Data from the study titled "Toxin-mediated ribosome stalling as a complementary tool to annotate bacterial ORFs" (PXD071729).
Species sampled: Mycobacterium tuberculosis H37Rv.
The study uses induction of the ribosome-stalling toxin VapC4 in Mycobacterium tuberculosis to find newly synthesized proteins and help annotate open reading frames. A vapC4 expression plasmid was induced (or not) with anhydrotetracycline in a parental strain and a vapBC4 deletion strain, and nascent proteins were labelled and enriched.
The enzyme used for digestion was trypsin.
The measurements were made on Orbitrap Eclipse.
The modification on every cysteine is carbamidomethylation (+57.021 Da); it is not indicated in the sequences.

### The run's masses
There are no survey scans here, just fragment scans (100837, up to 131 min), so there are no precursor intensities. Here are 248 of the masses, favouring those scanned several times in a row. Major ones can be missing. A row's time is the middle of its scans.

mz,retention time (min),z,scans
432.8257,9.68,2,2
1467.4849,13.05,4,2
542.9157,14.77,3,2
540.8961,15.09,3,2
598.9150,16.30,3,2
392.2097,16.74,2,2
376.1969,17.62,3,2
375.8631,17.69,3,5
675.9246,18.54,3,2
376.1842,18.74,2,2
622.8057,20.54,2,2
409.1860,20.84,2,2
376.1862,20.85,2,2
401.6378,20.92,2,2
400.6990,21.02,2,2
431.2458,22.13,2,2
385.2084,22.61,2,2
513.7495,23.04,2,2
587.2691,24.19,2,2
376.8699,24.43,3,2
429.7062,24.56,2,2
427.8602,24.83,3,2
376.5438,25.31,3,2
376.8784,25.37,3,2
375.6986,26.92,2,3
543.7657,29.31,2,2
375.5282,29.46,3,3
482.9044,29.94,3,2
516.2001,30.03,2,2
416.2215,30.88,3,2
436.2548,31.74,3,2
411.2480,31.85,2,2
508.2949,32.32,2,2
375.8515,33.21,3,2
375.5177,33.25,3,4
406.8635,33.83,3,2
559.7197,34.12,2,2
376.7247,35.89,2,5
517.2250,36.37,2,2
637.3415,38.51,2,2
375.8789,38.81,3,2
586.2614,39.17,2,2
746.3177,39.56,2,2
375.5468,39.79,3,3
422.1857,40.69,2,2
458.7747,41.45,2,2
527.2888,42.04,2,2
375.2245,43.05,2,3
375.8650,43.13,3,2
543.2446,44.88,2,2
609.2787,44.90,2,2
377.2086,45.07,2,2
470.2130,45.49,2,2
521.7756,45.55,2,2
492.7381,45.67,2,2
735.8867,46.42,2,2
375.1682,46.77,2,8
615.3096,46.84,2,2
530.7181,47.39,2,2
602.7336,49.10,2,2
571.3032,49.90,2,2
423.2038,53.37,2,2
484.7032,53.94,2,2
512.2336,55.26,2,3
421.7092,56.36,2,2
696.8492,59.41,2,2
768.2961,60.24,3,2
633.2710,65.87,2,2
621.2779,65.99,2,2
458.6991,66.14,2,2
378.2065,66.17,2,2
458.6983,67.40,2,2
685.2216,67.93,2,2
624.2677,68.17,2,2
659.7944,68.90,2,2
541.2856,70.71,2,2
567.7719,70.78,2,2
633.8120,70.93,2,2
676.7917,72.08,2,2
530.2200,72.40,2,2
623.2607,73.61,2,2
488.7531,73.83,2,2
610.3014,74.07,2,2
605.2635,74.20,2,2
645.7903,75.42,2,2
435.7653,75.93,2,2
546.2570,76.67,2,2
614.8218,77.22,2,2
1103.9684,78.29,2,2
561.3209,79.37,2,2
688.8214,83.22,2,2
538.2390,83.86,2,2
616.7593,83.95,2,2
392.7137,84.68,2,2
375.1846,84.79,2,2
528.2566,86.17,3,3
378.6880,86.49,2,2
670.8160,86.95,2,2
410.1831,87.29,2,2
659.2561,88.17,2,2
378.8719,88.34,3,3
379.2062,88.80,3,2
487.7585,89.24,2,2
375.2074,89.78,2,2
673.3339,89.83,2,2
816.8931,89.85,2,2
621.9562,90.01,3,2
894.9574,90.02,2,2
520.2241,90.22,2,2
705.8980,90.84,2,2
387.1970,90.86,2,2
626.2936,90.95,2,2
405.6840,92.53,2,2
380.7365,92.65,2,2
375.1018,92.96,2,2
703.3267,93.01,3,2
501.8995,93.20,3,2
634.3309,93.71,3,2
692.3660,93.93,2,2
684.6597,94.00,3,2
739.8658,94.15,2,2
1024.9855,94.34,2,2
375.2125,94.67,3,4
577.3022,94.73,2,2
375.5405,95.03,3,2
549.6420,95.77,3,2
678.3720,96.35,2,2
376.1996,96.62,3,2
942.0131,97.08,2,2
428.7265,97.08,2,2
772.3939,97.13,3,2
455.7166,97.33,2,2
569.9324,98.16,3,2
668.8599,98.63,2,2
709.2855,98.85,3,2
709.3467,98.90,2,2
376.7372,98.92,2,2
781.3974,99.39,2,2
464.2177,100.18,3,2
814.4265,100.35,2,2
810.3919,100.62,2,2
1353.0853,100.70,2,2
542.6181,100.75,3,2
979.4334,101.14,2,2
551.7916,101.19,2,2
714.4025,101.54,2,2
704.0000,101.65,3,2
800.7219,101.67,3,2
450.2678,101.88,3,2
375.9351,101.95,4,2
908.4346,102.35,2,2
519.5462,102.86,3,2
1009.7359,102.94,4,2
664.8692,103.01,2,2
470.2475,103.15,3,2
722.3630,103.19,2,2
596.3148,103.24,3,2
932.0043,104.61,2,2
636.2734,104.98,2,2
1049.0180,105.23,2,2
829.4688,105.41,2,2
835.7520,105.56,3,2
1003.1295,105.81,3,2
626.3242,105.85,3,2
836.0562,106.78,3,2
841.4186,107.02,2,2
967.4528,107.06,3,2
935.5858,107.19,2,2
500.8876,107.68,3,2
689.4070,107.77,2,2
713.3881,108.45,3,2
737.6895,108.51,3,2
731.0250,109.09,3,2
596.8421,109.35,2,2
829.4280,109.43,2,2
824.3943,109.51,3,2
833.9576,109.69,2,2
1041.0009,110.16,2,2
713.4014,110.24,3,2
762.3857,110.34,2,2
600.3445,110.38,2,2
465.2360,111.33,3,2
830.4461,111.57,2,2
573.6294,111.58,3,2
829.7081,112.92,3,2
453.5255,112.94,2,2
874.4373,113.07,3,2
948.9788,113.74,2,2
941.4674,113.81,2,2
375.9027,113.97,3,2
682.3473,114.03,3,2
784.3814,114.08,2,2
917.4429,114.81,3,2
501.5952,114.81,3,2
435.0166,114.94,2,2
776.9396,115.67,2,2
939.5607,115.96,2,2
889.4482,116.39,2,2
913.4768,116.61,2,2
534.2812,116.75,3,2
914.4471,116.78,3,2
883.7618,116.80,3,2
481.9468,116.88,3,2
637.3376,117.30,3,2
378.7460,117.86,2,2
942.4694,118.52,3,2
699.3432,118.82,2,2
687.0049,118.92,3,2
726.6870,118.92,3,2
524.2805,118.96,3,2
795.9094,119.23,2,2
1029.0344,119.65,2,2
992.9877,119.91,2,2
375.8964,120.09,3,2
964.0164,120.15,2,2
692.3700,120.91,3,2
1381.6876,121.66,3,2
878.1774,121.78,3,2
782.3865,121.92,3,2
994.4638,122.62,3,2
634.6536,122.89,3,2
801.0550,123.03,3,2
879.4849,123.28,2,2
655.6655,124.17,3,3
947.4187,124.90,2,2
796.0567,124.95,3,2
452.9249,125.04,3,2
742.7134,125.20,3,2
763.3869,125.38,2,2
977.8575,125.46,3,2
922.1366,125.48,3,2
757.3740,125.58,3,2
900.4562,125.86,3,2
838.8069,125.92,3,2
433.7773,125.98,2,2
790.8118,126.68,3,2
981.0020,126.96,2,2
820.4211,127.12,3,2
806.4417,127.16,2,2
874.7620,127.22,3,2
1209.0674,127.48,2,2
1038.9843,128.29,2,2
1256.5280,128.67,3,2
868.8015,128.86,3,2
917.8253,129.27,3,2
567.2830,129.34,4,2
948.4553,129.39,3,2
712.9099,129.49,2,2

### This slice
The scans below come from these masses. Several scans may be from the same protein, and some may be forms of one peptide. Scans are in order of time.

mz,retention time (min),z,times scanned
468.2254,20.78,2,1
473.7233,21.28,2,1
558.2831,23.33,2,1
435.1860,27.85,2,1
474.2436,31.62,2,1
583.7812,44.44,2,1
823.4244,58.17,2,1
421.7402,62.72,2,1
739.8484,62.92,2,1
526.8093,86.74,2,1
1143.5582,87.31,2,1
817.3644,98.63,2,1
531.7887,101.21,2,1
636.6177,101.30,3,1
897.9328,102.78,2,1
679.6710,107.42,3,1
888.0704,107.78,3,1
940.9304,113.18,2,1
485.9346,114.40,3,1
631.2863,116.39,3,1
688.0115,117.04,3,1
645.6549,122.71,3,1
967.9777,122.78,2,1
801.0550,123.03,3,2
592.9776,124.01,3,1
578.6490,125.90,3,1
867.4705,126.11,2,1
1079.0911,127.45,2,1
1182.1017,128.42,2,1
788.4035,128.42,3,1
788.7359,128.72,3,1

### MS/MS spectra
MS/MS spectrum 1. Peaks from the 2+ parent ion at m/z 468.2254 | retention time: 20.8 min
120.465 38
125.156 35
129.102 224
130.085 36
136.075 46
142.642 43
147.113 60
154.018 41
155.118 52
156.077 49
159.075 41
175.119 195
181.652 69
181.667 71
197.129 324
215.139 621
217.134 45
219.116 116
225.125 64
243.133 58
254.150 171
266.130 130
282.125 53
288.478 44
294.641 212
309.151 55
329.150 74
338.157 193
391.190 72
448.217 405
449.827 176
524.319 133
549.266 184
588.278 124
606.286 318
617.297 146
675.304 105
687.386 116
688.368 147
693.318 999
Likeliest peptide: ELSGTGTDR
Confidence: 99%
Protein: DUF3073 domain-containing protein (Rv0810c, I6XWB9)
Peak annotations:
120.465 38 n/a
125.156 35 n/a
129.102 224 n/a
130.085 36 n/a
136.075 46 n/a
142.642 43 n/a
147.113 60 n/a
154.018 41 n/a
155.118 52 n/a
156.077 49 n/a
159.075 41 int GT
175.119 195 y1
181.652 69 n/a
181.667 71 n/a
197.129 324 n/a
215.139 621 a2
217.134 45 n/a
219.116 116 n/a
225.125 64 b2-H2O
243.133 58 b2
254.150 171 n/a
266.130 130 y5-H2O++
282.125 53 n/a
288.478 44 n/a
294.641 212 y6-H2O++
309.151 55 n/a
329.150 74 n/a
338.157 193 y7-H2O++
391.190 72 y3
448.217 405 y4
449.827 176 n/a
524.319 133 n/a
549.266 184 y5
588.278 124 y6-H2O
606.286 318 y6
617.297 146 n/a
675.304 105 y7-H2O
687.386 116 n/a
688.368 147 n/a
693.318 999 y7

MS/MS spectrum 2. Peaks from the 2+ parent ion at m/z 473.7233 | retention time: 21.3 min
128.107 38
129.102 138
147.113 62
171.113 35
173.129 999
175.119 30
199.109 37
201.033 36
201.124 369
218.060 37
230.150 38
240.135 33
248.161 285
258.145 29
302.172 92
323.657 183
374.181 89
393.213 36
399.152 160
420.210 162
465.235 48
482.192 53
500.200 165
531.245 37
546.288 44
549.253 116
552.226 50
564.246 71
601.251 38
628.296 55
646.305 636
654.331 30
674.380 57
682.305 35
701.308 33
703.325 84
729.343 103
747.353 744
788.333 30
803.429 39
Likeliest peptide: YEVAHDGR
Confidence: 90%
Protein: Possible exported protein (Rv1761c, O06796)
Peak annotations:
128.107 38 n/a
129.102 138 n/a
147.113 62 n/a
171.113 35 n/a
173.129 999 n/a
175.119 30 y1
199.109 37 n/a
201.033 36 n/a
201.124 369 n/a
218.060 37 n/a
230.150 38 n/a
240.135 33 n/a
248.161 285 n/a
258.145 29 n/a
302.172 92 n/a
323.657 183 n/a
374.181 89 n/a
393.213 36 n/a
399.152 160 n/a
420.210 162 n/a
465.235 48 n/a
482.192 53 n/a
500.200 165 n/a
531.245 37 n/a
546.288 44 n/a
549.253 116 n/a
552.226 50 n/a
564.246 71 n/a
601.251 38 n/a
628.296 55 n/a
646.305 636 n/a
654.331 30 y6
674.380 57 n/a
682.305 35 n/a
701.308 33 n/a
703.325 84 n/a
729.343 103 n/a
747.353 744 n/a
788.333 30 n/a
803.429 39 n/a
Apparently also in the isolation window: TVTPEGDTK, charge 2, m/z 474.24; its peaks: y1 147.113, b2 201.124, y2 248.161, b3 302.172, y4 420.210, y5 549.253, y6 646.305, y7 747.353

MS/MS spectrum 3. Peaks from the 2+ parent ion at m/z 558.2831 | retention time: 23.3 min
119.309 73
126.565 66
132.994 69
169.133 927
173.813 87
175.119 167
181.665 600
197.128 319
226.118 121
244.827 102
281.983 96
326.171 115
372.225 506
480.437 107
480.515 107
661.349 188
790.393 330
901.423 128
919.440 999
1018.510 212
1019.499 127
Likeliest peptide: PVEETSTPQK
Confidence: 99%
Protein: UPF0167 protein Rv2295 (Rv2295, P9WFL7)
Peak annotations:
119.309 73 n/a
126.565 66 n/a
132.994 69 n/a
169.133 927 a2
173.813 87 n/a
175.119 167 n/a
181.665 600 n/a
197.128 319 b2
226.118 121 int PQ
244.827 102 n/a
281.983 96 n/a
326.171 115 b3
372.225 506 y3
480.437 107 n/a
480.515 107 n/a
661.349 188 y6
790.393 330 y7
901.423 128 y8-H2O
919.440 999 y8
1018.510 212 y9
1019.499 127 n/a

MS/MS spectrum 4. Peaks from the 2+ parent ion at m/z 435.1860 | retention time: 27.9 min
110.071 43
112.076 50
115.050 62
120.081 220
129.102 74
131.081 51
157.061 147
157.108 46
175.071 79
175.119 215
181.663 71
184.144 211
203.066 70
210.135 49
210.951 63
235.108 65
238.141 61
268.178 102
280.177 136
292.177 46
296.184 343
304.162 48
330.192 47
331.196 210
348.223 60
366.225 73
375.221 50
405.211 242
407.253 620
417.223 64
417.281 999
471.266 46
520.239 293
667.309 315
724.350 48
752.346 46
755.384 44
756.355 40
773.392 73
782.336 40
Likeliest peptide: SDFDTER
Confidence: 99%
Protein: Possible exported protein (Rv1761c, O06796)
Peak annotations:
110.071 43 n/a
112.076 50 n/a
115.050 62 n/a
120.081 220 imm. F
129.102 74 n/a
131.081 51 n/a
157.061 147 n/a
157.108 46 y1-H2O
175.071 79 a2
175.119 215 y1
181.663 71 n/a
184.144 211 n/a
203.066 70 b2
210.135 49 n/a
210.951 63 n/a
235.108 65 n/a
238.141 61 n/a
268.178 102 n/a
280.177 136 n/a
292.177 46 n/a
296.184 343 n/a
304.162 48 y2
330.192 47 n/a
331.196 210 n/a
348.223 60 n/a
366.225 73 n/a
375.221 50 n/a
405.211 242 y3
407.253 620 n/a
417.223 64 n/a
417.281 999 n/a
471.266 46 n/a
520.239 293 y4
667.309 315 y5
724.350 48 n/a
752.346 46 n/a
755.384 44 n/a
756.355 40 n/a
773.392 73 n/a
782.336 40 y6

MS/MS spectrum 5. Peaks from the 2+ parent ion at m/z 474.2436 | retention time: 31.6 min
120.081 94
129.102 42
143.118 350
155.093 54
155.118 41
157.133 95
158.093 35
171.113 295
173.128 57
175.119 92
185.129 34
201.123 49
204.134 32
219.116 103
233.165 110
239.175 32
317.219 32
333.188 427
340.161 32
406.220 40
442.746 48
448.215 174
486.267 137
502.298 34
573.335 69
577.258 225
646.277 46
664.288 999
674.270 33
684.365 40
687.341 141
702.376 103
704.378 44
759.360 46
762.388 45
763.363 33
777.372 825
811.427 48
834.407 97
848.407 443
Likeliest peptide: VALSEDGTR
Confidence: 99%
Protein: Possible nitrogen fixation related protein (Rv1465, O53156)
Peak annotations:
120.081 94 n/a
129.102 42 n/a
143.118 350 a2
155.093 54 n/a
155.118 41 n/a
157.133 95 int AL-CO
158.093 35 y1-NH3
171.113 295 b2
173.128 57 int LS-CO
175.119 92 y1
185.129 34 int AL
201.123 49 int LS
204.134 32 n/a
219.116 103 n/a
233.165 110 n/a
239.175 32 n/a
317.219 32 n/a
333.188 427 y3
340.161 32 n/a
406.220 40 n/a
442.746 48 n/a
448.215 174 y4
486.267 137 n/a
502.298 34 n/a
573.335 69 n/a
577.258 225 y5
646.277 46 y6-H2O
664.288 999 y6
674.270 33 n/a
684.365 40 n/a
687.341 141 n/a
702.376 103 n/a
704.378 44 n/a
759.360 46 y7-H2O
762.388 45 n/a
763.363 33 n/a
777.372 825 y7
811.427 48 n/a
834.407 97 n/a
848.407 443 y8
Apparently also in the isolation window: M(+15.99)VEAGQLGK, charge 2, m/z 474.75; its peaks: y2 204.134, y3 317.219, y5 502.298, y6 573.335, y7 702.376

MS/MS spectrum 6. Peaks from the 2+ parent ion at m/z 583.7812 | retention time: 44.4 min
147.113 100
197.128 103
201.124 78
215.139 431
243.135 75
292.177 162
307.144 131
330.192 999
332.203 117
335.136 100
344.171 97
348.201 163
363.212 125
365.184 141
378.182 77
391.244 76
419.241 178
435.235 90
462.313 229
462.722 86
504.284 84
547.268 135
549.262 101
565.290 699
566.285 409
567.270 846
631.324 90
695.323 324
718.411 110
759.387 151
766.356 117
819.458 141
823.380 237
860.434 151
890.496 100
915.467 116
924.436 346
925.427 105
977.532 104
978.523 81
Likeliest peptide: ELTGAGM(+15.99)LACK
Confidence: 99%
Protein: Elongation factor Ts (tsf, P9WNM1)
Peak annotations:
147.113 100 y1
197.128 103 n/a
201.124 78 n/a
215.139 431 a2
243.135 75 b2
292.177 162 n/a
307.144 131 y2
330.192 999 n/a
332.203 117 n/a
335.136 100 n/a
344.171 97 n/a
348.201 163 n/a
363.212 125 n/a
365.184 141 n/a
378.182 77 y3
391.244 76 n/a
419.241 178 n/a
435.235 90 n/a
462.313 229 n/a
462.722 86 y9++
504.284 84 n/a
547.268 135 n/a
549.262 101 n/a
565.290 699 n/a
566.285 409 n/a
567.270 846 n/a
631.324 90 y6-CH4SO
695.323 324 y6
718.411 110 n/a
759.387 151 y8-CH4SO
766.356 117 y7
819.458 141 n/a
823.380 237 y8
860.434 151 b9
890.496 100 n/a
915.467 116 n/a
924.436 346 y9
925.427 105 n/a
977.532 104 n/a
978.523 81 n/a

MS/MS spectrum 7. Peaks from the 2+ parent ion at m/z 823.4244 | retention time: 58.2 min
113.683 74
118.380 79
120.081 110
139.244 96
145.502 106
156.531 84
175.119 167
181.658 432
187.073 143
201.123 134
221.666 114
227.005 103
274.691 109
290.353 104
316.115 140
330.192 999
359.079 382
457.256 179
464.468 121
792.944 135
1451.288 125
Likeliest peptide: no reliable match

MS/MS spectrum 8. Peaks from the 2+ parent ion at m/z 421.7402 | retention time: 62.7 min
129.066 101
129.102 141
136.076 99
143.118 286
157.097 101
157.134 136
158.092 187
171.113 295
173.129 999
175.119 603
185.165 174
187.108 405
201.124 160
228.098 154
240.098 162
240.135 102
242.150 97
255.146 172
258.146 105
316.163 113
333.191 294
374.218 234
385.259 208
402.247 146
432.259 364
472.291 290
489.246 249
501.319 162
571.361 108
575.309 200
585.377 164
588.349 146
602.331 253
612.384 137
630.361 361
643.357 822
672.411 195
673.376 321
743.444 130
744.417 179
Likeliest peptide: EQVTPIR
Confidence: 85%
Protein: Uncharacterized protein Rv2557 (Rv2557, P9WLA5)
Peak annotations:
129.066 101 n/a
129.102 141 n/a
136.076 99 n/a
143.118 286 n/a
157.097 101 n/a
157.134 136 n/a
158.092 187 y1-NH3
171.113 295 n/a
173.129 999 n/a
175.119 603 y1
185.165 174 n/a
187.108 405 n/a
201.124 160 n/a
228.098 154 n/a
240.098 162 b2-H2O
240.135 102 n/a
242.150 97 n/a
255.146 172 n/a
258.146 105 n/a
316.163 113 n/a
333.191 294 n/a
374.218 234 n/a
385.259 208 y3
402.247 146 n/a
432.259 364 n/a
472.291 290 n/a
489.246 249 n/a
501.319 162 n/a
571.361 108 n/a
575.309 200 n/a
585.377 164 y5
588.349 146 n/a
602.331 253 n/a
612.384 137 n/a
630.361 361 n/a
643.357 822 n/a
672.411 195 n/a
673.376 321 n/a
743.444 130 n/a
744.417 179 n/a

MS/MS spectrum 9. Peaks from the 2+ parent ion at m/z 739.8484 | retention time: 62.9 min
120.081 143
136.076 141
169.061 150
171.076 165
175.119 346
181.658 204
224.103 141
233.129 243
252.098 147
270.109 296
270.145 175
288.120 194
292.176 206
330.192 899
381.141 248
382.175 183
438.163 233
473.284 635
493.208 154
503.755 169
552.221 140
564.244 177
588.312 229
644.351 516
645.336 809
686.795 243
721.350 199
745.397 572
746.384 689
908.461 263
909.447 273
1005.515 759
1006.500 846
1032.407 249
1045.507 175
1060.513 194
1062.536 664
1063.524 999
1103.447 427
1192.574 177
Likeliest peptide: EGTEGPYTGNGGAIR
Confidence: 99%
Protein: 3-isopropylmalate dehydrogenase (leuB, P9WKK9)
Peak annotations:
120.081 143 n/a
136.076 141 imm. Y
169.061 150 b2-H2O
171.076 165 n/a
175.119 346 y1
181.658 204 n/a
224.103 141 n/a
233.129 243 n/a
252.098 147 n/a
270.109 296 b3-H2O
270.145 175 n/a
288.120 194 b3
292.176 206 n/a
330.192 899 n/a
381.141 248 n/a
382.175 183 n/a
438.163 233 n/a
473.284 635 y5
493.208 154 n/a
503.755 169 n/a
552.221 140 n/a
564.244 177 n/a
588.312 229 n/a
644.351 516 y7
645.336 809 n/a
686.795 243 n/a
721.350 199 n/a
745.397 572 y8
746.384 689 n/a
908.461 263 y9
909.447 273 n/a
1005.515 759 y10
1006.500 846 n/a
1032.407 249 n/a
1045.507 175 y11-NH3
1060.513 194 n/a
1062.536 664 y11
1063.524 999 n/a
1103.447 427 n/a
1192.574 177 n/a

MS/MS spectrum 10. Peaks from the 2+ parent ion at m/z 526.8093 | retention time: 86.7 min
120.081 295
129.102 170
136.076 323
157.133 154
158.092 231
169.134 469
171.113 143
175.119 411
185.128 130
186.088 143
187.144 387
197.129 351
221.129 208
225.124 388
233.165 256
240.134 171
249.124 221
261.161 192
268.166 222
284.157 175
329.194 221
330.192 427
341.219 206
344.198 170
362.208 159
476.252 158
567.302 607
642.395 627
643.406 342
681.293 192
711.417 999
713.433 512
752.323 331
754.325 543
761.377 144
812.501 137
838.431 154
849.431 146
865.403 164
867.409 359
Likeliest peptide: (+42.01)-SLVPASLPAR
Confidence: 60%
Protein: Putative glutamate--cysteine ligase 2 (ybdK, A0A0E8VSA5), if the peptide is right
Peak annotations:
120.081 295 n/a
129.102 170 n/a
136.076 323 n/a
157.133 154 n/a
158.092 231 y1-NH3
169.134 469 n/a
171.113 143 n/a
175.119 411 y1
185.128 130 n/a
186.088 143 n/a
187.144 387 n/a
197.129 351 n/a
221.129 208 n/a
225.124 388 b2-H2O
233.165 256 n/a
240.134 171 n/a
249.124 221 n/a
261.161 192 n/a
268.166 222 n/a
284.157 175 n/a
329.194 221 n/a
330.192 427 n/a
341.219 206 n/a
344.198 170 n/a
362.208 159 n/a
476.252 158 n/a
567.302 607 n/a
642.395 627 n/a
643.406 342 n/a
681.293 192 n/a
711.417 999 y7
713.433 512 n/a
752.323 331 n/a
754.325 543 n/a
761.377 144 n/a
812.501 137 n/a
838.431 154 n/a
849.431 146 n/a
865.403 164 n/a
867.409 359 n/a
Apparently also in the isolation window: AAPVAPVLSAR, charge 2, m/z 526.32; its peaks: b3 240.134, y6 642.395, y7 713.433, y8 812.501

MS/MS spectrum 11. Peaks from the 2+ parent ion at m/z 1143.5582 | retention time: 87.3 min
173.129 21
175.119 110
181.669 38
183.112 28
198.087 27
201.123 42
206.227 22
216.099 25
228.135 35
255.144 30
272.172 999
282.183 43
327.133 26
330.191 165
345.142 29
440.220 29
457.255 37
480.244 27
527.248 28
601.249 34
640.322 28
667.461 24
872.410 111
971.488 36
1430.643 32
Likeliest peptide: unassigned

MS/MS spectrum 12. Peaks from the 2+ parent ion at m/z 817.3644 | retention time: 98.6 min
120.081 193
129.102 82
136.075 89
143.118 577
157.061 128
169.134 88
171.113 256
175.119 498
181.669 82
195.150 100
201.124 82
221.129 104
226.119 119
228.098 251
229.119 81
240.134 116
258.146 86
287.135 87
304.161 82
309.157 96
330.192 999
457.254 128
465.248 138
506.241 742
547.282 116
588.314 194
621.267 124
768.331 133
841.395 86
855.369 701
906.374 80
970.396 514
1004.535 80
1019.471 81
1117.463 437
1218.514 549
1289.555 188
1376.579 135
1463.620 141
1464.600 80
Likeliest peptide: AVSSATFDSFDAMER
Confidence: 99%
Protein: Uncharacterized protein Rv2557 (Rv2557, P9WLA5)
Peak annotations:
120.081 193 imm. F
129.102 82 n/a
136.075 89 n/a
143.118 577 a2
157.061 128 n/a
169.134 88 n/a
171.113 256 b2
175.119 498 y1
181.669 82 n/a
195.150 100 n/a
201.124 82 n/a
221.129 104 n/a
226.119 119 n/a
228.098 251 n/a
229.119 81 n/a
240.134 116 b3-H2O
258.146 86 b3
287.135 87 y2-NH3
304.161 82 y2
309.157 96 n/a
330.192 999 n/a
457.254 128 n/a
465.248 138 n/a
506.241 742 y4
547.282 116 n/a
588.314 194 n/a
621.267 124 y5
768.331 133 y6
841.395 86 n/a
855.369 701 y7
906.374 80 n/a
970.396 514 y8
1004.535 80 n/a
1019.471 81 n/a
1117.463 437 y9
1218.514 549 y10
1289.555 188 y11
1376.579 135 y12
1463.620 141 y13
1464.600 80 n/a

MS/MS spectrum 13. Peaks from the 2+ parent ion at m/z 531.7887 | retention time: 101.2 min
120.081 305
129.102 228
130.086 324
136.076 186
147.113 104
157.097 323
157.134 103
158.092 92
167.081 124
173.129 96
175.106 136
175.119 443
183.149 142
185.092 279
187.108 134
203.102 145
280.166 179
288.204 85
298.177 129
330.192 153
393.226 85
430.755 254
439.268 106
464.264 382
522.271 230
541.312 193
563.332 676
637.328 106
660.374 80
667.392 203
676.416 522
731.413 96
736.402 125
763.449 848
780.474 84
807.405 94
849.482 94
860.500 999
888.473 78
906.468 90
Likeliest peptide: RVVADAFER
Confidence: 99%
Protein: 3-isopropylmalate dehydrogenase (leuB, P9WKK9)
Peak annotations:
120.081 305 imm. F
129.102 228 n/a
130.086 324 n/a
136.076 186 n/a
147.113 104 n/a
157.097 323 n/a
157.134 103 n/a
158.092 92 y1-NH3
167.081 124 n/a
173.129 96 n/a
175.106 136 n/a
175.119 443 y1
183.149 142 n/a
185.092 279 n/a
187.108 134 n/a
203.102 145 n/a
280.166 179 n/a
288.204 85 n/a
298.177 129 n/a
330.192 153 n/a
393.226 85 n/a
430.755 254 n/a
439.268 106 n/a
464.264 382 n/a
522.271 230 y4
541.312 193 b5
563.332 676 n/a
637.328 106 n/a
660.374 80 n/a
667.392 203 n/a
676.416 522 n/a
731.413 96 n/a
736.402 125 n/a
763.449 848 n/a
780.474 84 n/a
807.405 94 y7
849.482 94 n/a
860.500 999 n/a
888.473 78 b8
906.468 90 y8
Apparently also in the isolation window: TTPSIVAFAR, charge 2, m/z 531.80; its peaks: b2 203.102, y3 393.226, y4 464.264, y5 563.332, y6 676.416, y7 763.449, y8 860.500

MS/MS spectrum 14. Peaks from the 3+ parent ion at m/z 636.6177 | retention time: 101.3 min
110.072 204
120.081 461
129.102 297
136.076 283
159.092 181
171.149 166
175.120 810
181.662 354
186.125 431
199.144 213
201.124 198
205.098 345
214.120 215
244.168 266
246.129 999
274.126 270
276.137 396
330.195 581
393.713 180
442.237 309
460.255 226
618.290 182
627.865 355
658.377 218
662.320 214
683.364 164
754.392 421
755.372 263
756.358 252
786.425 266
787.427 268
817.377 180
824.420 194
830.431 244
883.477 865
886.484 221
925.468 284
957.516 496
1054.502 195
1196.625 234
Likeliest peptide: CIATSAWETAEAM(+15.99)HASR
Confidence: 60%
Protein: Uncharacterized protein Rv2557 (Rv2557, P9WLA5), if the peptide is right
Peak annotations:
110.072 204 imm. H
120.081 461 n/a
129.102 297 n/a
136.076 283 n/a
159.092 181 imm. W
171.149 166 n/a
175.120 810 y1
181.662 354 n/a
186.125 431 n/a
199.144 213 n/a
201.124 198 n/a
205.098 345 n/a
214.120 215 n/a
244.168 266 n/a
246.129 999 a2
274.126 270 b2
276.137 396 n/a
330.195 581 n/a
393.713 180 n/a
442.237 309 n/a
460.255 226 n/a
618.290 182 n/a
627.865 355 n/a
658.377 218 n/a
662.320 214 n/a
683.364 164 n/a
754.392 421 n/a
755.372 263 n/a
756.358 252 n/a
786.425 266 n/a
787.427 268 n/a
817.377 180 y7
824.420 194 n/a
830.431 244 n/a
883.477 865 n/a
886.484 221 n/a
925.468 284 n/a
957.516 496 n/a
1054.502 195 n/a
1196.625 234 n/a

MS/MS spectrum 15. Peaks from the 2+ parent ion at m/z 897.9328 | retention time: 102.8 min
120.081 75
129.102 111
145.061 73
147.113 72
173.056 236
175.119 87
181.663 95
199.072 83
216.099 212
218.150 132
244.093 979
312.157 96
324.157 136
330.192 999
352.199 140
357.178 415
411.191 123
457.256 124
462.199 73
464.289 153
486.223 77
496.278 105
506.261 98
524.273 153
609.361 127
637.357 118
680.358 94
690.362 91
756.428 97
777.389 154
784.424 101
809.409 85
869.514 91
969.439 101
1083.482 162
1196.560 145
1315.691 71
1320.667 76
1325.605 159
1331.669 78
Likeliest peptide: DGALIELNCETDFVAK
Confidence: 99%
Protein: Elongation factor Ts (tsf, P9WNM1)
Peak annotations:
120.081 75 imm. F
129.102 111 y1-H2O
145.061 73 a2
147.113 72 y1
173.056 236 b2
175.119 87 n/a
181.663 95 n/a
199.072 83 n/a
216.099 212 a3
218.150 132 y2
244.093 979 b3
312.157 96 n/a
324.157 136 n/a
330.192 999 n/a
352.199 140 n/a
357.178 415 b4
411.191 123 n/a
457.256 124 n/a
462.199 73 n/a
464.289 153 y4
486.223 77 n/a
496.278 105 n/a
506.261 98 n/a
524.273 153 n/a
609.361 127 n/a
637.357 118 n/a
680.358 94 y6
690.362 91 n/a
756.428 97 n/a
777.389 154 n/a
784.424 101 n/a
809.409 85 y7
869.514 91 n/a
969.439 101 y8
1083.482 162 y9
1196.560 145 y10
1315.691 71 n/a
1320.667 76 n/a
1325.605 159 y11
1331.669 78 n/a

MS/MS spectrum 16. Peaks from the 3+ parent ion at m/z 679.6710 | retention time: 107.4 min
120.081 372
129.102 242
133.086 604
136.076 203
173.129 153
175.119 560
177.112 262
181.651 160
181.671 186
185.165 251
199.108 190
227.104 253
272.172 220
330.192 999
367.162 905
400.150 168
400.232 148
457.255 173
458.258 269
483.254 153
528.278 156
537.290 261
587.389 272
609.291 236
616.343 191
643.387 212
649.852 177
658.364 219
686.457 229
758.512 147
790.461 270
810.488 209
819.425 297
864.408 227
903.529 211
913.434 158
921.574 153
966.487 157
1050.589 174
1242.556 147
Likeliest peptide: VLPGGTGLTCDFGPQHQPR
Confidence: 90%
Protein: Possible N-acyl-L-amino acid amidohydrolase AmiA1 (N-acyl-L-amino acid aminohydrolase) (amiA1, L7N663)
Peak annotations:
120.081 372 imm. F
129.102 242 n/a
133.086 604 n/a
136.076 203 n/a
173.129 153 n/a
175.119 560 y1
177.112 262 n/a
181.651 160 n/a
181.671 186 n/a
185.165 251 a2
199.108 190 n/a
227.104 253 n/a
272.172 220 y2
330.192 999 n/a
367.162 905 n/a
400.150 168 n/a
400.232 148 y3
457.255 173 n/a
458.258 269 n/a
483.254 153 int PGGTGL
528.278 156 n/a
537.290 261 y4
587.389 272 n/a
609.291 236 n/a
616.343 191 n/a
643.387 212 n/a
649.852 177 n/a
658.364 219 n/a
686.457 229 n/a
758.512 147 n/a
790.461 270 n/a
810.488 209 n/a
819.425 297 y7
864.408 227 y16++
903.529 211 n/a
913.434 158 n/a
921.574 153 n/a
966.487 157 y8
1050.589 174 n/a
1242.556 147 n/a

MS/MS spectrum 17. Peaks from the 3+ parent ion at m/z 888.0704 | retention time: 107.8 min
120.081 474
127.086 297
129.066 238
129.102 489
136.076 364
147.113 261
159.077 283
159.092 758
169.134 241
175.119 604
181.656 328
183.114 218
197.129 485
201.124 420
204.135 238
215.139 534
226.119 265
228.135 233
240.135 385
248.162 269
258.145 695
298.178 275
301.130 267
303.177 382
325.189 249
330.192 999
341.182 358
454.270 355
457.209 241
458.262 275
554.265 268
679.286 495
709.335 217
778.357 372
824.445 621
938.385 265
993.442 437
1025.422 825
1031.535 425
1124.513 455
Likeliest peptide: YHPDPVGTGSIVADEVSCVSCEQR
Confidence: 90%
Protein: UPF0167 protein Rv2295 (Rv2295, P9WFL7)
Peak annotations:
120.081 474 n/a
127.086 297 n/a
129.066 238 n/a
129.102 489 n/a
136.076 364 imm. Y
147.113 261 n/a
159.077 283 n/a
159.092 758 n/a
169.134 241 n/a
175.119 604 y1
181.656 328 n/a
183.114 218 n/a
197.129 485 n/a
201.124 420 n/a
204.135 238 n/a
215.139 534 n/a
226.119 265 n/a
228.135 233 n/a
240.135 385 int VGT-H2O
248.162 269 n/a
258.145 695 int VGT
298.178 275 n/a
301.130 267 b2
303.177 382 y2
325.189 249 n/a
330.192 999 n/a
341.182 358 n/a
454.270 355 n/a
457.209 241 n/a
458.262 275 n/a
554.265 268 n/a
679.286 495 y5
709.335 217 b6
778.357 372 y6
824.445 621 n/a
938.385 265 y7
993.442 437 b10-H2O
1025.422 825 y8
1031.535 425 n/a
1124.513 455 y21-NH3++

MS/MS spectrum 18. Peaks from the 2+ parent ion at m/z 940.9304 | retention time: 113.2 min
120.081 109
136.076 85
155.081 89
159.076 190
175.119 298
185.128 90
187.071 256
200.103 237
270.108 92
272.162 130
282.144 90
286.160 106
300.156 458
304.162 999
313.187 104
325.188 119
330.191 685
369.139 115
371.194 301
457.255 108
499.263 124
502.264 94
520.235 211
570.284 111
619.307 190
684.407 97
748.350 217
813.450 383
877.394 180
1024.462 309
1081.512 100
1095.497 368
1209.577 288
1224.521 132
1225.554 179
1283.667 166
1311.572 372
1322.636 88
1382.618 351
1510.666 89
Likeliest peptide: DALAQASEAFEEVTDER
Confidence: 99%
Protein: Possible nitrogen fixation related protein (Rv1465, O53156)
Peak annotations:
120.081 109 imm. F
136.076 85 n/a
155.081 89 n/a
159.076 190 a2
175.119 298 y1
185.128 90 int AL
187.071 256 b2
200.103 237 n/a
270.108 92 n/a
272.162 130 a3
282.144 90 b3-H2O
286.160 106 n/a
300.156 458 b3
304.162 999 y2
313.187 104 n/a
325.188 119 n/a
330.191 685 n/a
369.139 115 n/a
371.194 301 b4
457.255 108 n/a
499.263 124 n/a
502.264 94 n/a
520.235 211 y4
570.284 111 b6
619.307 190 y5
684.407 97 n/a
748.350 217 y6
813.450 383 n/a
877.394 180 y7
1024.462 309 y8
1081.512 100 n/a
1095.497 368 y9
1209.577 288 n/a
1224.521 132 n/a
1225.554 179 n/a
1283.667 166 n/a
1311.572 372 y11
1322.636 88 n/a
1382.618 351 y12
1510.666 89 y13
Apparently also in the isolation window: AGALWVAANVDPTLPTER, charge 2, m/z 941.00; its peaks: b3 200.103, b4 313.187, y4 502.264, y7 813.450, y12 1283.667

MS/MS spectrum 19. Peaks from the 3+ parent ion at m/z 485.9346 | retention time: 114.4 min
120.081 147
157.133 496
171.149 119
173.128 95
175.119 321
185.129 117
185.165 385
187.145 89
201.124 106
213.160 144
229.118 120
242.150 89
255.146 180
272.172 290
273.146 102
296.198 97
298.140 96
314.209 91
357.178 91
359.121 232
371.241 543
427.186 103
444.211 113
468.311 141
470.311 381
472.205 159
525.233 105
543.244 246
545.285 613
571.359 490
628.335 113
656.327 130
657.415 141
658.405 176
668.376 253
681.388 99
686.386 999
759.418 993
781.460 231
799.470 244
Likeliest peptide: no reliable match
Some peaks fit a peptide that may have been co-isolated: ALGADDIIDTVVPR, charge 3, m/z 485.60; its peaks: y1 175.119, b2 185.129, b3 242.150, y2 272.172, y3 371.241, y4 470.311, b6 543.244, y5 571.359, b7 656.327, y6 686.386, y7 799.470

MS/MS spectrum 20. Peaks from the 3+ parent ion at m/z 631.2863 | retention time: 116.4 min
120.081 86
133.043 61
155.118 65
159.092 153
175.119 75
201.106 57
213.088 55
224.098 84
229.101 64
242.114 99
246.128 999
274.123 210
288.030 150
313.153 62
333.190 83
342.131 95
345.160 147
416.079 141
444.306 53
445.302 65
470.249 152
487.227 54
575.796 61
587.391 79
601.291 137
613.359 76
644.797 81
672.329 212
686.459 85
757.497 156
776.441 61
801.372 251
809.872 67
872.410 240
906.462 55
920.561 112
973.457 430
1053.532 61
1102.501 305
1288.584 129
Likeliest peptide: CIATSAWETAEAMHASR
Confidence: 99%
Protein: Uncharacterized protein Rv2557 (Rv2557, P9WLA5)
Peak annotations:
120.081 86 n/a
133.043 61 a1
155.118 65 n/a
159.092 153 imm. W
175.119 75 y1
201.106 57 n/a
213.088 55 n/a
224.098 84 n/a
229.101 64 n/a
242.114 99 n/a
246.128 999 a2
274.123 210 b2
288.030 150 n/a
313.153 62 n/a
333.190 83 y3
342.131 95 n/a
345.160 147 b3
416.079 141 n/a
444.306 53 n/a
445.302 65 n/a
470.249 152 y4
487.227 54 y9++
575.796 61 n/a
587.391 79 n/a
601.291 137 y5
613.359 76 n/a
644.797 81 y11++
672.329 212 y6
686.459 85 n/a
757.497 156 n/a
776.441 61 n/a
801.372 251 y7
809.872 67 y15++
872.410 240 y8
906.462 55 n/a
920.561 112 n/a
973.457 430 y9
1053.532 61 n/a
1102.501 305 y10
1288.584 129 y11

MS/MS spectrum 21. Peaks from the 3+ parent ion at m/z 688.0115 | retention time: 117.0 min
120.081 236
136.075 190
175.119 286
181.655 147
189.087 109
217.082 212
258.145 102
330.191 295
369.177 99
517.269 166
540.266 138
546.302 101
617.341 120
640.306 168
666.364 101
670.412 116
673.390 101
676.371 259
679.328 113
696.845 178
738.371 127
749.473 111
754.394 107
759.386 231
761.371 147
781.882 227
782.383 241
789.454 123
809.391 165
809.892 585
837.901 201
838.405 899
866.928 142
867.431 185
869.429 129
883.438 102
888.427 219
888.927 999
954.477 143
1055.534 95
Likeliest peptide: SEIGLSVSSFTAEHAAATQR
Confidence: 99%
Protein: Ribonuclease VapC36 (vapC36, P9WF65)
Peak annotations:
120.081 236 imm. F
136.075 190 n/a
175.119 286 y1
181.655 147 n/a
189.087 109 a2
217.082 212 b2
258.145 102 int GLS
330.191 295 n/a
369.177 99 b4-H2O
517.269 166 n/a
540.266 138 n/a
546.302 101 y5
617.341 120 y6
640.306 168 n/a
666.364 101 n/a
670.412 116 n/a
673.390 101 n/a
676.371 259 n/a
679.328 113 n/a
696.845 178 n/a
738.371 127 y14++
749.473 111 n/a
754.394 107 y7
759.386 231 n/a
761.371 147 n/a
781.882 227 y15++
782.383 241 y15++ 13C
789.454 123 n/a
809.391 165 n/a
809.892 585 n/a
837.901 201 n/a
838.405 899 n/a
866.928 142 y17++
867.431 185 y17++ 13C
869.429 129 n/a
883.438 102 y8
888.427 219 n/a
888.927 999 n/a
954.477 143 y9
1055.534 95 y10

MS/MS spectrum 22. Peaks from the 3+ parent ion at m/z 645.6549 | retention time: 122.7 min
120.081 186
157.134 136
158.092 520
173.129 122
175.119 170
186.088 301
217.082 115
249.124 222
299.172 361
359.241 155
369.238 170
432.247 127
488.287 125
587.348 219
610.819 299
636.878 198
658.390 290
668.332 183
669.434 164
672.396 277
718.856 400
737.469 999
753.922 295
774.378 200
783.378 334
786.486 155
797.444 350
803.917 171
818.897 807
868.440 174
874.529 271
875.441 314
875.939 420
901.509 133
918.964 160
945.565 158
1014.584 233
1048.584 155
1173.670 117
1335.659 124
Likeliest peptide: NALAETDGDFDKAVEALR
Confidence: 99%
Protein: Elongation factor Ts (tsf, P9WNM1)
Peak annotations:
120.081 186 imm. F
157.134 136 n/a
158.092 520 a2
173.129 122 n/a
175.119 170 y1
186.088 301 b2
217.082 115 int TD
249.124 222 n/a
299.172 361 b3
359.241 155 y3
369.238 170 n/a
432.247 127 n/a
488.287 125 y4
587.348 219 y5
610.819 299 y11++
636.878 198 n/a
658.390 290 y6
668.332 183 y12++
669.434 164 n/a
672.396 277 n/a
718.856 400 y13++
737.469 999 n/a
753.922 295 n/a
774.378 200 y14-H2O++
783.378 334 y14++
786.486 155 y7
797.444 350 n/a
803.917 171 n/a
818.897 807 y15++
868.440 174 n/a
874.529 271 n/a
875.441 314 y16++
875.939 420 y16++ 13C
901.509 133 y8
918.964 160 n/a
945.565 158 n/a
1014.584 233 n/a
1048.584 155 y9
1173.670 117 n/a
1335.659 124 y12

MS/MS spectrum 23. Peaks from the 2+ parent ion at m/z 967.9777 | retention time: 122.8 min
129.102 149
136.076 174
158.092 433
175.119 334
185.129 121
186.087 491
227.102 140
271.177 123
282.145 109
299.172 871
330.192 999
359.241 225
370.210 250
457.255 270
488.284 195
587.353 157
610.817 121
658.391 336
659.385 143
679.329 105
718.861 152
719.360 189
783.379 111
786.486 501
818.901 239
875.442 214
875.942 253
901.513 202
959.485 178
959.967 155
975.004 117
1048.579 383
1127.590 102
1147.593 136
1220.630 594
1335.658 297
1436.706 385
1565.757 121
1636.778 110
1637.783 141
The same neutral mass as scan 22, at another charge and at about the same time. Recurring here: that scan's y8, y9, y11++, y12, y13++, y14++, y15++ and y16++.
Likeliest peptide: NALAETDGDFDKAVEALR
Confidence: 99%
Protein: Elongation factor Ts (tsf, P9WNM1)
Peak annotations:
129.102 149 n/a
136.076 174 n/a
158.092 433 a2
175.119 334 y1
185.129 121 int AL
186.087 491 b2
227.102 140 n/a
271.177 123 a3
282.145 109 b3-NH3
299.172 871 b3
330.192 999 n/a
359.241 225 y3
370.210 250 b4
457.255 270 n/a
488.284 195 y4
587.353 157 y5
610.817 121 y11++
658.391 336 y6
659.385 143 n/a
679.329 105 n/a
718.861 152 y13++
719.360 189 y13++ 13C
783.379 111 y14++
786.486 501 y7
818.901 239 y15++
875.442 214 y16++
875.942 253 y16++ 13C
901.513 202 y8
959.485 178 n/a
959.967 155 n/a
975.004 117 n/a
1048.579 383 y9
1127.590 102 n/a
1147.593 136 n/a
1220.630 594 y11
1335.658 297 y12
1436.706 385 y13
1565.757 121 y14
1636.778 110 y15
1637.783 141 y15 13C

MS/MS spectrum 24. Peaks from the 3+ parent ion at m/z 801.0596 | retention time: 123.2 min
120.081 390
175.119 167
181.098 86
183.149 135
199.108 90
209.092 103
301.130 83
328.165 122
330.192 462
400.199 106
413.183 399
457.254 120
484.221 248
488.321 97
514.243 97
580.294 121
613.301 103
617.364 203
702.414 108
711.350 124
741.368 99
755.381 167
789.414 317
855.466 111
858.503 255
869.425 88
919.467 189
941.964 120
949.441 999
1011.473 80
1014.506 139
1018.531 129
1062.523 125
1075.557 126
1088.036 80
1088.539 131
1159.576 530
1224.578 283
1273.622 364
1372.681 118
Likeliest peptide: EPFGAQVYHVNPICGDEVTLR
Confidence: 99%
Protein: Possible nitrogen fixation related protein (Rv1465, O53156)
Peak annotations:
120.081 390 imm. F
175.119 167 y1
181.098 86 n/a
183.149 135 n/a
199.108 90 a2
209.092 103 b2-H2O
301.130 83 int YH
328.165 122 n/a
330.192 462 n/a
400.199 106 int VYH
413.183 399 b4-H2O
457.254 120 n/a
484.221 248 b5-H2O
488.321 97 y4
514.243 97 int YHVN
580.294 121 y10++
613.301 103 n/a
617.364 203 y5
702.414 108 n/a
711.350 124 b7-H2O
741.368 99 n/a
755.381 167 y13++
789.414 317 y7
855.466 111 n/a
858.503 255 n/a
869.425 88 n/a
919.467 189 n/a
941.964 120 y16-NH3++
949.441 999 y8
1011.473 80 b9-H2O
1014.506 139 y18++
1018.531 129 n/a
1062.523 125 y9
1075.557 126 n/a
1088.036 80 y19++
1088.539 131 y19++ 13C
1159.576 530 y10
1224.578 283 b11-H2O
1273.622 364 y11
1372.681 118 y12

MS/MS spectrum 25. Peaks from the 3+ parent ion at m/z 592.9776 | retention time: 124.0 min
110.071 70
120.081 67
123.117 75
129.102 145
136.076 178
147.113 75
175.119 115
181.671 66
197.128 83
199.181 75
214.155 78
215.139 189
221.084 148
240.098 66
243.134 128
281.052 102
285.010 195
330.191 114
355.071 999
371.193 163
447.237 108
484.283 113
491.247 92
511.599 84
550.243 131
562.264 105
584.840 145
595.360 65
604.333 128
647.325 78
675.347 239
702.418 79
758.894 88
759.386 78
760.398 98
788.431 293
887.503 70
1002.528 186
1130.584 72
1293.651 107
Likeliest peptide: LEQIYQDVILDHYK
Confidence: 99%
Protein: Possible nitrogen fixation related protein (Rv1465, O53156)
Peak annotations:
110.071 70 imm. H
120.081 67 n/a
123.117 75 n/a
129.102 145 y1-H2O
136.076 178 imm. Y
147.113 75 y1
175.119 115 n/a
181.671 66 n/a
197.128 83 n/a
199.181 75 n/a
214.155 78 n/a
215.139 189 a2
221.084 148 n/a
240.098 66 n/a
243.134 128 b2
281.052 102 n/a
285.010 195 n/a
330.191 114 n/a
355.071 999 n/a
371.193 163 b3
447.237 108 y3
484.283 113 n/a
491.247 92 n/a
511.599 84 n/a
550.243 131 n/a
562.264 105 y4
584.840 145 n/a
595.360 65 n/a
604.333 128 n/a
647.325 78 y10++
675.347 239 y5
702.418 79 n/a
758.894 88 y12-H2O++
759.386 78 y12-NH3++
760.398 98 n/a
788.431 293 y6
887.503 70 y7
1002.528 186 y8
1130.584 72 y9
1293.651 107 y10

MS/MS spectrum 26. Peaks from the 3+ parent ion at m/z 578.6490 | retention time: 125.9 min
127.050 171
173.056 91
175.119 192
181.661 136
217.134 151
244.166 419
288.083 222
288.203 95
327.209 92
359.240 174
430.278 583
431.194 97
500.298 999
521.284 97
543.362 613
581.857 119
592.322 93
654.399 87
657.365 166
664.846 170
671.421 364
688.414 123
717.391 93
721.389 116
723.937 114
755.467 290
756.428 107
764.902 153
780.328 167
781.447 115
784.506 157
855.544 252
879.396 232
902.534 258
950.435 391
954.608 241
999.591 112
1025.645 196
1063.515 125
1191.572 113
Likeliest peptide: GDDAAAAHAVALQIAALR
Confidence: 99%
Protein: Elongation factor Ts (tsf, P9WNM1)
Peak annotations:
127.050 171 n/a
173.056 91 b2
175.119 192 y1
181.661 136 n/a
217.134 151 n/a
244.166 419 n/a
288.083 222 b3
288.203 95 y2
327.209 92 n/a
359.240 174 y3
430.278 583 y4
431.194 97 b10-H2O++
500.298 999 n/a
521.284 97 n/a
543.362 613 y5
581.857 119 y11++
592.322 93 n/a
654.399 87 y6-NH3
657.365 166 n/a
664.846 170 n/a
671.421 364 y6
688.414 123 y14++
717.391 93 n/a
721.389 116 n/a
723.937 114 y15++
755.467 290 n/a
756.428 107 n/a
764.902 153 n/a
780.328 167 b9
781.447 115 y16++
784.506 157 y7
855.544 252 y8
879.396 232 b10
902.534 258 n/a
950.435 391 b11
954.608 241 y9
999.591 112 n/a
1025.645 196 y10
1063.515 125 b12
1191.572 113 b13

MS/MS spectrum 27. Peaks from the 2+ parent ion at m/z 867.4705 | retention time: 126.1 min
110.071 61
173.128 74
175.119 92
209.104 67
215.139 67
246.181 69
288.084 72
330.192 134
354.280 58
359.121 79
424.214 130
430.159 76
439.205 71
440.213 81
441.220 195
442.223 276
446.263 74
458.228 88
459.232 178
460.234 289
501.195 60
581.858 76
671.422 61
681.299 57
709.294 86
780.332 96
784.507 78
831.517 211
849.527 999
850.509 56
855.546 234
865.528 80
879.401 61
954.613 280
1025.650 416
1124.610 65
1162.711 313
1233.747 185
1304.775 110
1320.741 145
Same neutral mass as scan 26, in a different charge state and at about the same time. Recurring here: scan 26's b10, y1, y6, y7, y8, y9, y10 and y11++.
Likeliest peptide: GDDAAAAHAVALQIAALR
Confidence: 99%
Protein: Elongation factor Ts (tsf, P9WNM1)
Peak annotations:
110.071 61 imm. H
173.128 74 n/a
175.119 92 y1
209.104 67 int AH
215.139 67 n/a
246.181 69 n/a
288.084 72 b3
330.192 134 n/a
354.280 58 n/a
359.121 79 b4
424.214 130 n/a
430.159 76 b5
439.205 71 n/a
440.213 81 n/a
441.220 195 n/a
442.223 276 n/a
446.263 74 n/a
458.228 88 n/a
459.232 178 n/a
460.234 289 n/a
501.195 60 b6
581.858 76 y11++
671.422 61 y6
681.299 57 a8
709.294 86 b8
780.332 96 b9
784.507 78 y7
831.517 211 n/a
849.527 999 n/a
850.509 56 n/a
855.546 234 y8
865.528 80 n/a
879.401 61 b10
954.613 280 y9
1025.650 416 y10
1124.610 65 n/a
1162.711 313 y11
1233.747 185 y12
1304.775 110 y13
1320.741 145 n/a

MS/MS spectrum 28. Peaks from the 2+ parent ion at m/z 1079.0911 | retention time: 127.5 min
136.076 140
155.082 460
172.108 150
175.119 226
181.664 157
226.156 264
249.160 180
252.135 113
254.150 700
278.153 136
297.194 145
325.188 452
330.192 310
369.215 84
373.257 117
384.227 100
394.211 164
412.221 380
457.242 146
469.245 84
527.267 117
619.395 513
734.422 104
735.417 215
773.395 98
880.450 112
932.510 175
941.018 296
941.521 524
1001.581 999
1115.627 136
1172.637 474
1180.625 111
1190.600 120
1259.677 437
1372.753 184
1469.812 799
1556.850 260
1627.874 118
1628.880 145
Likeliest peptide: LYPGVASPLSGNPGIDFVVVR
Confidence: 99%
Protein: 3-isopropylmalate dehydrogenase (leuB, P9WKK9)
Peak annotations:
136.076 140 imm. Y
155.082 460 int PG
172.108 150 n/a
175.119 226 y1
181.664 157 n/a
226.156 264 n/a
249.160 180 a2
252.135 113 n/a
254.150 700 int PGV
278.153 136 n/a
297.194 145 n/a
325.188 452 int PGVA
330.192 310 n/a
369.215 84 int ASPL
373.257 117 y3
384.227 100 n/a
394.211 164 n/a
412.221 380 int PGVAS
457.242 146 n/a
469.245 84 int PLSGN
527.267 117 n/a
619.395 513 y5
734.422 104 y6
735.417 215 y14++
773.395 98 n/a
880.450 112 n/a
932.510 175 y19-NH3++
941.018 296 y19++
941.521 524 y19++ 13C
1001.581 999 y9
1115.627 136 y10
1172.637 474 y11
1180.625 111 n/a
1190.600 120 n/a
1259.677 437 y12
1372.753 184 y13
1469.812 799 y14
1556.850 260 y15
1627.874 118 y16
1628.880 145 y16 13C

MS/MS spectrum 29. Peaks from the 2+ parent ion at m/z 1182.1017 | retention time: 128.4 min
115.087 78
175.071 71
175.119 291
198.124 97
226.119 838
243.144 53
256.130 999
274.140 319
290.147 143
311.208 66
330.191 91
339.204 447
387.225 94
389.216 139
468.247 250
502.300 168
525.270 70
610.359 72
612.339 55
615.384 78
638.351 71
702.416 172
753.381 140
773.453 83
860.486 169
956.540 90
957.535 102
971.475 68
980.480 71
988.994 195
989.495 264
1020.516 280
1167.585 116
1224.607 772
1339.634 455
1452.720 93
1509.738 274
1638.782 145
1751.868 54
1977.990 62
Likeliest peptide: SSVLPQIEGLDGFCSASLLVDR
Confidence: 99%
Protein: Uncharacterized protein Rv2557 (Rv2557, P9WLA5)
Peak annotations:
115.087 78 n/a
175.071 71 b2
175.119 291 y1
198.124 97 int PQ-CO
226.119 838 int PQ
243.144 53 n/a
256.130 999 b3-H2O
274.140 319 b3
290.147 143 y2
311.208 66 n/a
330.191 91 n/a
339.204 447 int LPQ
387.225 94 b4
389.216 139 y3
468.247 250 int PQIE
502.300 168 y4
525.270 70 int PQIEG
610.359 72 n/a
612.339 55 b6
615.384 78 y5
638.351 71 int PQIEGL
702.416 172 y6
753.381 140 n/a
773.453 83 y7
860.486 169 y8
956.540 90 n/a
957.535 102 n/a
971.475 68 n/a
980.480 71 y18-NH3++
988.994 195 y18++
989.495 264 y18++ 13C
1020.516 280 y9
1167.585 116 y10
1224.607 772 y11
1339.634 455 y12
1452.720 93 y13
1509.738 274 y14
1638.782 145 y15
1751.868 54 y16
1977.990 62 n/a

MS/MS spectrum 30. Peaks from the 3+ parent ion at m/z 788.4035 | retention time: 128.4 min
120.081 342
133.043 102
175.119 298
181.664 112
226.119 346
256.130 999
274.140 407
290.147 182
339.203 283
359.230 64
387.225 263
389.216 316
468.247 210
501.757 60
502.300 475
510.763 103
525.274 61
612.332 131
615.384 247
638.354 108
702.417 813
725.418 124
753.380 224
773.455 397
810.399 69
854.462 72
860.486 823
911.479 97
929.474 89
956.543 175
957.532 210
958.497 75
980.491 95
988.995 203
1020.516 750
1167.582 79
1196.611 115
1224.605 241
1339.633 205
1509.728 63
Same neutral mass as scan 29, in a different charge state and at about the same time. Recurring here: that scan's y7, y8, y9, y10, y11, y12, y14 and y18++.
Likeliest peptide: SSVLPQIEGLDGFCSASLLVDR
Confidence: 99%
Protein: Uncharacterized protein Rv2557 (Rv2557, P9WLA5)
Peak annotations:
120.081 342 imm. F
133.043 102 imm. C(cam)
175.119 298 y1
181.664 112 n/a
226.119 346 int PQ
256.130 999 b3-H2O
274.140 407 b3
290.147 182 y2
339.203 283 int LPQ
359.230 64 a4
387.225 263 b4
389.216 316 y3
468.247 210 int PQIE
501.757 60 y9-H2O++
502.300 475 y4
510.763 103 y9++
525.274 61 n/a
612.332 131 b6
615.384 247 y5
638.354 108 int PQIEGL
702.417 813 y6
725.418 124 b7
753.380 224 n/a
773.455 397 y7
810.399 69 n/a
854.462 72 b8
860.486 823 y8
911.479 97 b9
929.474 89 n/a
956.543 175 n/a
957.532 210 n/a
958.497 75 n/a
980.491 95 n/a
988.995 203 y18++
1020.516 750 y9
1167.582 79 y10
1196.611 115 b12
1224.605 241 y11
1339.633 205 y12
1509.728 63 y14

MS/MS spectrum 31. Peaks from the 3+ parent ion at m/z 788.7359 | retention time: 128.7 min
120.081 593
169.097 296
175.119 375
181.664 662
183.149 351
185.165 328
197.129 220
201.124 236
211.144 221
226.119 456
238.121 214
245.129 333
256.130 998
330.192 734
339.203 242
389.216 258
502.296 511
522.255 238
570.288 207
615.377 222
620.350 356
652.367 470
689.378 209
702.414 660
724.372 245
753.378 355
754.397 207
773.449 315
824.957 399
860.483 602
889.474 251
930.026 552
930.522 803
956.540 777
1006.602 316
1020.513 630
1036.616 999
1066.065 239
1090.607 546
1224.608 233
Likeliest peptide: SSVLPQIEGLDGFCSASLLVDR at M+1
Confidence: 90%
Protein: Uncharacterized protein Rv2557 (Rv2557, P9WLA5)
Peak annotations:
120.081 593 imm. F
169.097 296 n/a
175.119 375 y1
181.664 662 n/a
183.149 351 n/a
185.165 328 n/a
197.129 220 n/a
201.124 236 n/a
211.144 221 n/a
226.119 456 n/a
238.121 214 n/a
245.129 333 n/a
256.130 998 b3-H2O
330.192 734 n/a
339.203 242 int LPQ
389.216 258 y3
502.296 511 y4
522.255 238 n/a
570.288 207 n/a
615.377 222 y5
620.350 356 n/a
652.367 470 n/a
689.378 209 n/a
702.414 660 y6
724.372 245 n/a
753.378 355 n/a
754.397 207 n/a
773.449 315 y7
824.957 399 n/a
860.483 602 y8
889.474 251 n/a
930.026 552 n/a
930.522 803 n/a
956.540 777 n/a
1006.602 316 n/a
1020.513 630 y9
1036.616 999 n/a
1066.065 239 n/a
1090.607 546 n/a
1224.608 233 y11

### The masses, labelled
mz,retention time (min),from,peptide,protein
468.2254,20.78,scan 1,ELSGTGTDR,DUF3073 domain-containing protein (I6XWB9)
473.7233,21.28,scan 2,YEVAHDGR,Possible exported protein (O06796)
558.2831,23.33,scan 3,PVEETSTPQK,Rv2295
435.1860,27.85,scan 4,SDFDTER,Possible exported protein (O06796)
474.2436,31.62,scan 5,VALSEDGTR,Possible nitrogen fixation related protein (O53156)
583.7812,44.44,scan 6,ELTGAGM(+15.99)LACK,tsf
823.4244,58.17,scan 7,no label,-
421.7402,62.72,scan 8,EQVTPIR,Rv2557
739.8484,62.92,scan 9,EGTEGPYTGNGGAIR,leuB
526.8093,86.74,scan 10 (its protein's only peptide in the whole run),(+42.01)-SLVPASLPAR (uncertain),"ybdK, if the peptide is right (rests on one peptide)"
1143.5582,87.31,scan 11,no label,-
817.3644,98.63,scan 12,AVSSATFDSFDAMER,Rv2557
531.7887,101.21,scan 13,RVVADAFER,leuB
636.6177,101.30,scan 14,CIATSAWETAEAM(+15.99)HASR (uncertain),"Rv2557, if the peptide is right"
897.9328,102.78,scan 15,DGALIELNCETDFVAK,tsf
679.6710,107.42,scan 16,VLPGGTGLTCDFGPQHQPR,amiA1
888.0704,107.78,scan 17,YHPDPVGTGSIVADEVSCVSCEQR,Rv2295
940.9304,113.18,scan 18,DALAQASEAFEEVTDER,Possible nitrogen fixation related protein (O53156)
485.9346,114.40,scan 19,no label,-
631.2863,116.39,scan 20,CIATSAWETAEAMHASR,Rv2557
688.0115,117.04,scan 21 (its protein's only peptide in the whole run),SEIGLSVSSFTAEHAAATQR,vapC36 (rests on one peptide)
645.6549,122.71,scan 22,NALAETDGDFDKAVEALR,tsf
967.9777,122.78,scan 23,NALAETDGDFDKAVEALR,tsf
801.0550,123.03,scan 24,EPFGAQVYHVNPICGDEVTLR,Possible nitrogen fixation related protein (O53156)
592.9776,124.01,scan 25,LEQIYQDVILDHYK,Possible nitrogen fixation related protein (O53156)
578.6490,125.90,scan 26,GDDAAAAHAVALQIAALR,tsf
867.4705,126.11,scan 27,GDDAAAAHAVALQIAALR,tsf
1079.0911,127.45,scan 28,LYPGVASPLSGNPGIDFVVVR,leuB
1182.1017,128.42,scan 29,SSVLPQIEGLDGFCSASLLVDR,Rv2557
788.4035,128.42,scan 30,SSVLPQIEGLDGFCSASLLVDR,Rv2557
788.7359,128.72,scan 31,SSVLPQIEGLDGFCSASLLVDR at M+1,Rv2557

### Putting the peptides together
- Scans 2 and 4: 2 peptides of Possible exported protein (Rv1761c, O06796). These scans cover residues 2-8 and 60-67 of its 127 residues.
- Scans 3 and 17: 2 peptides of UPF0167 protein Rv2295 (Rv2295, P9WFL7). These scans cover residues 2-11 and 17-40 of its 187 residues.
- Scans 5, 18, 24 and 25: 4 peptides of Possible nitrogen fixation related protein (Rv1465, O53156). These scans cover residues 5-18, 27-56 and 141-157 of its 162 residues.
- Scans 6, 15, 22, 23, 26 and 27: 4 peptides of Elongation factor Ts (tsf, P9WNM1). These scans cover residues 14-42, 66-81 and 167-184 of its 271 residues.
- Scans 8, 12, 20, 29, 30 and 31: 4 peptides of Uncharacterized protein Rv2557 (Rv2557, P9WLA5). These scans cover residues 68-91, 145-166 and 171-185 of its 224 residues. Scan 14 may belong here too.
- Scans 9, 13 and 28: 3 peptides of 3-isopropylmalate dehydrogenase (leuB, P9WKK9). These scans cover residues 101-136 and 157-165 of its 336 residues.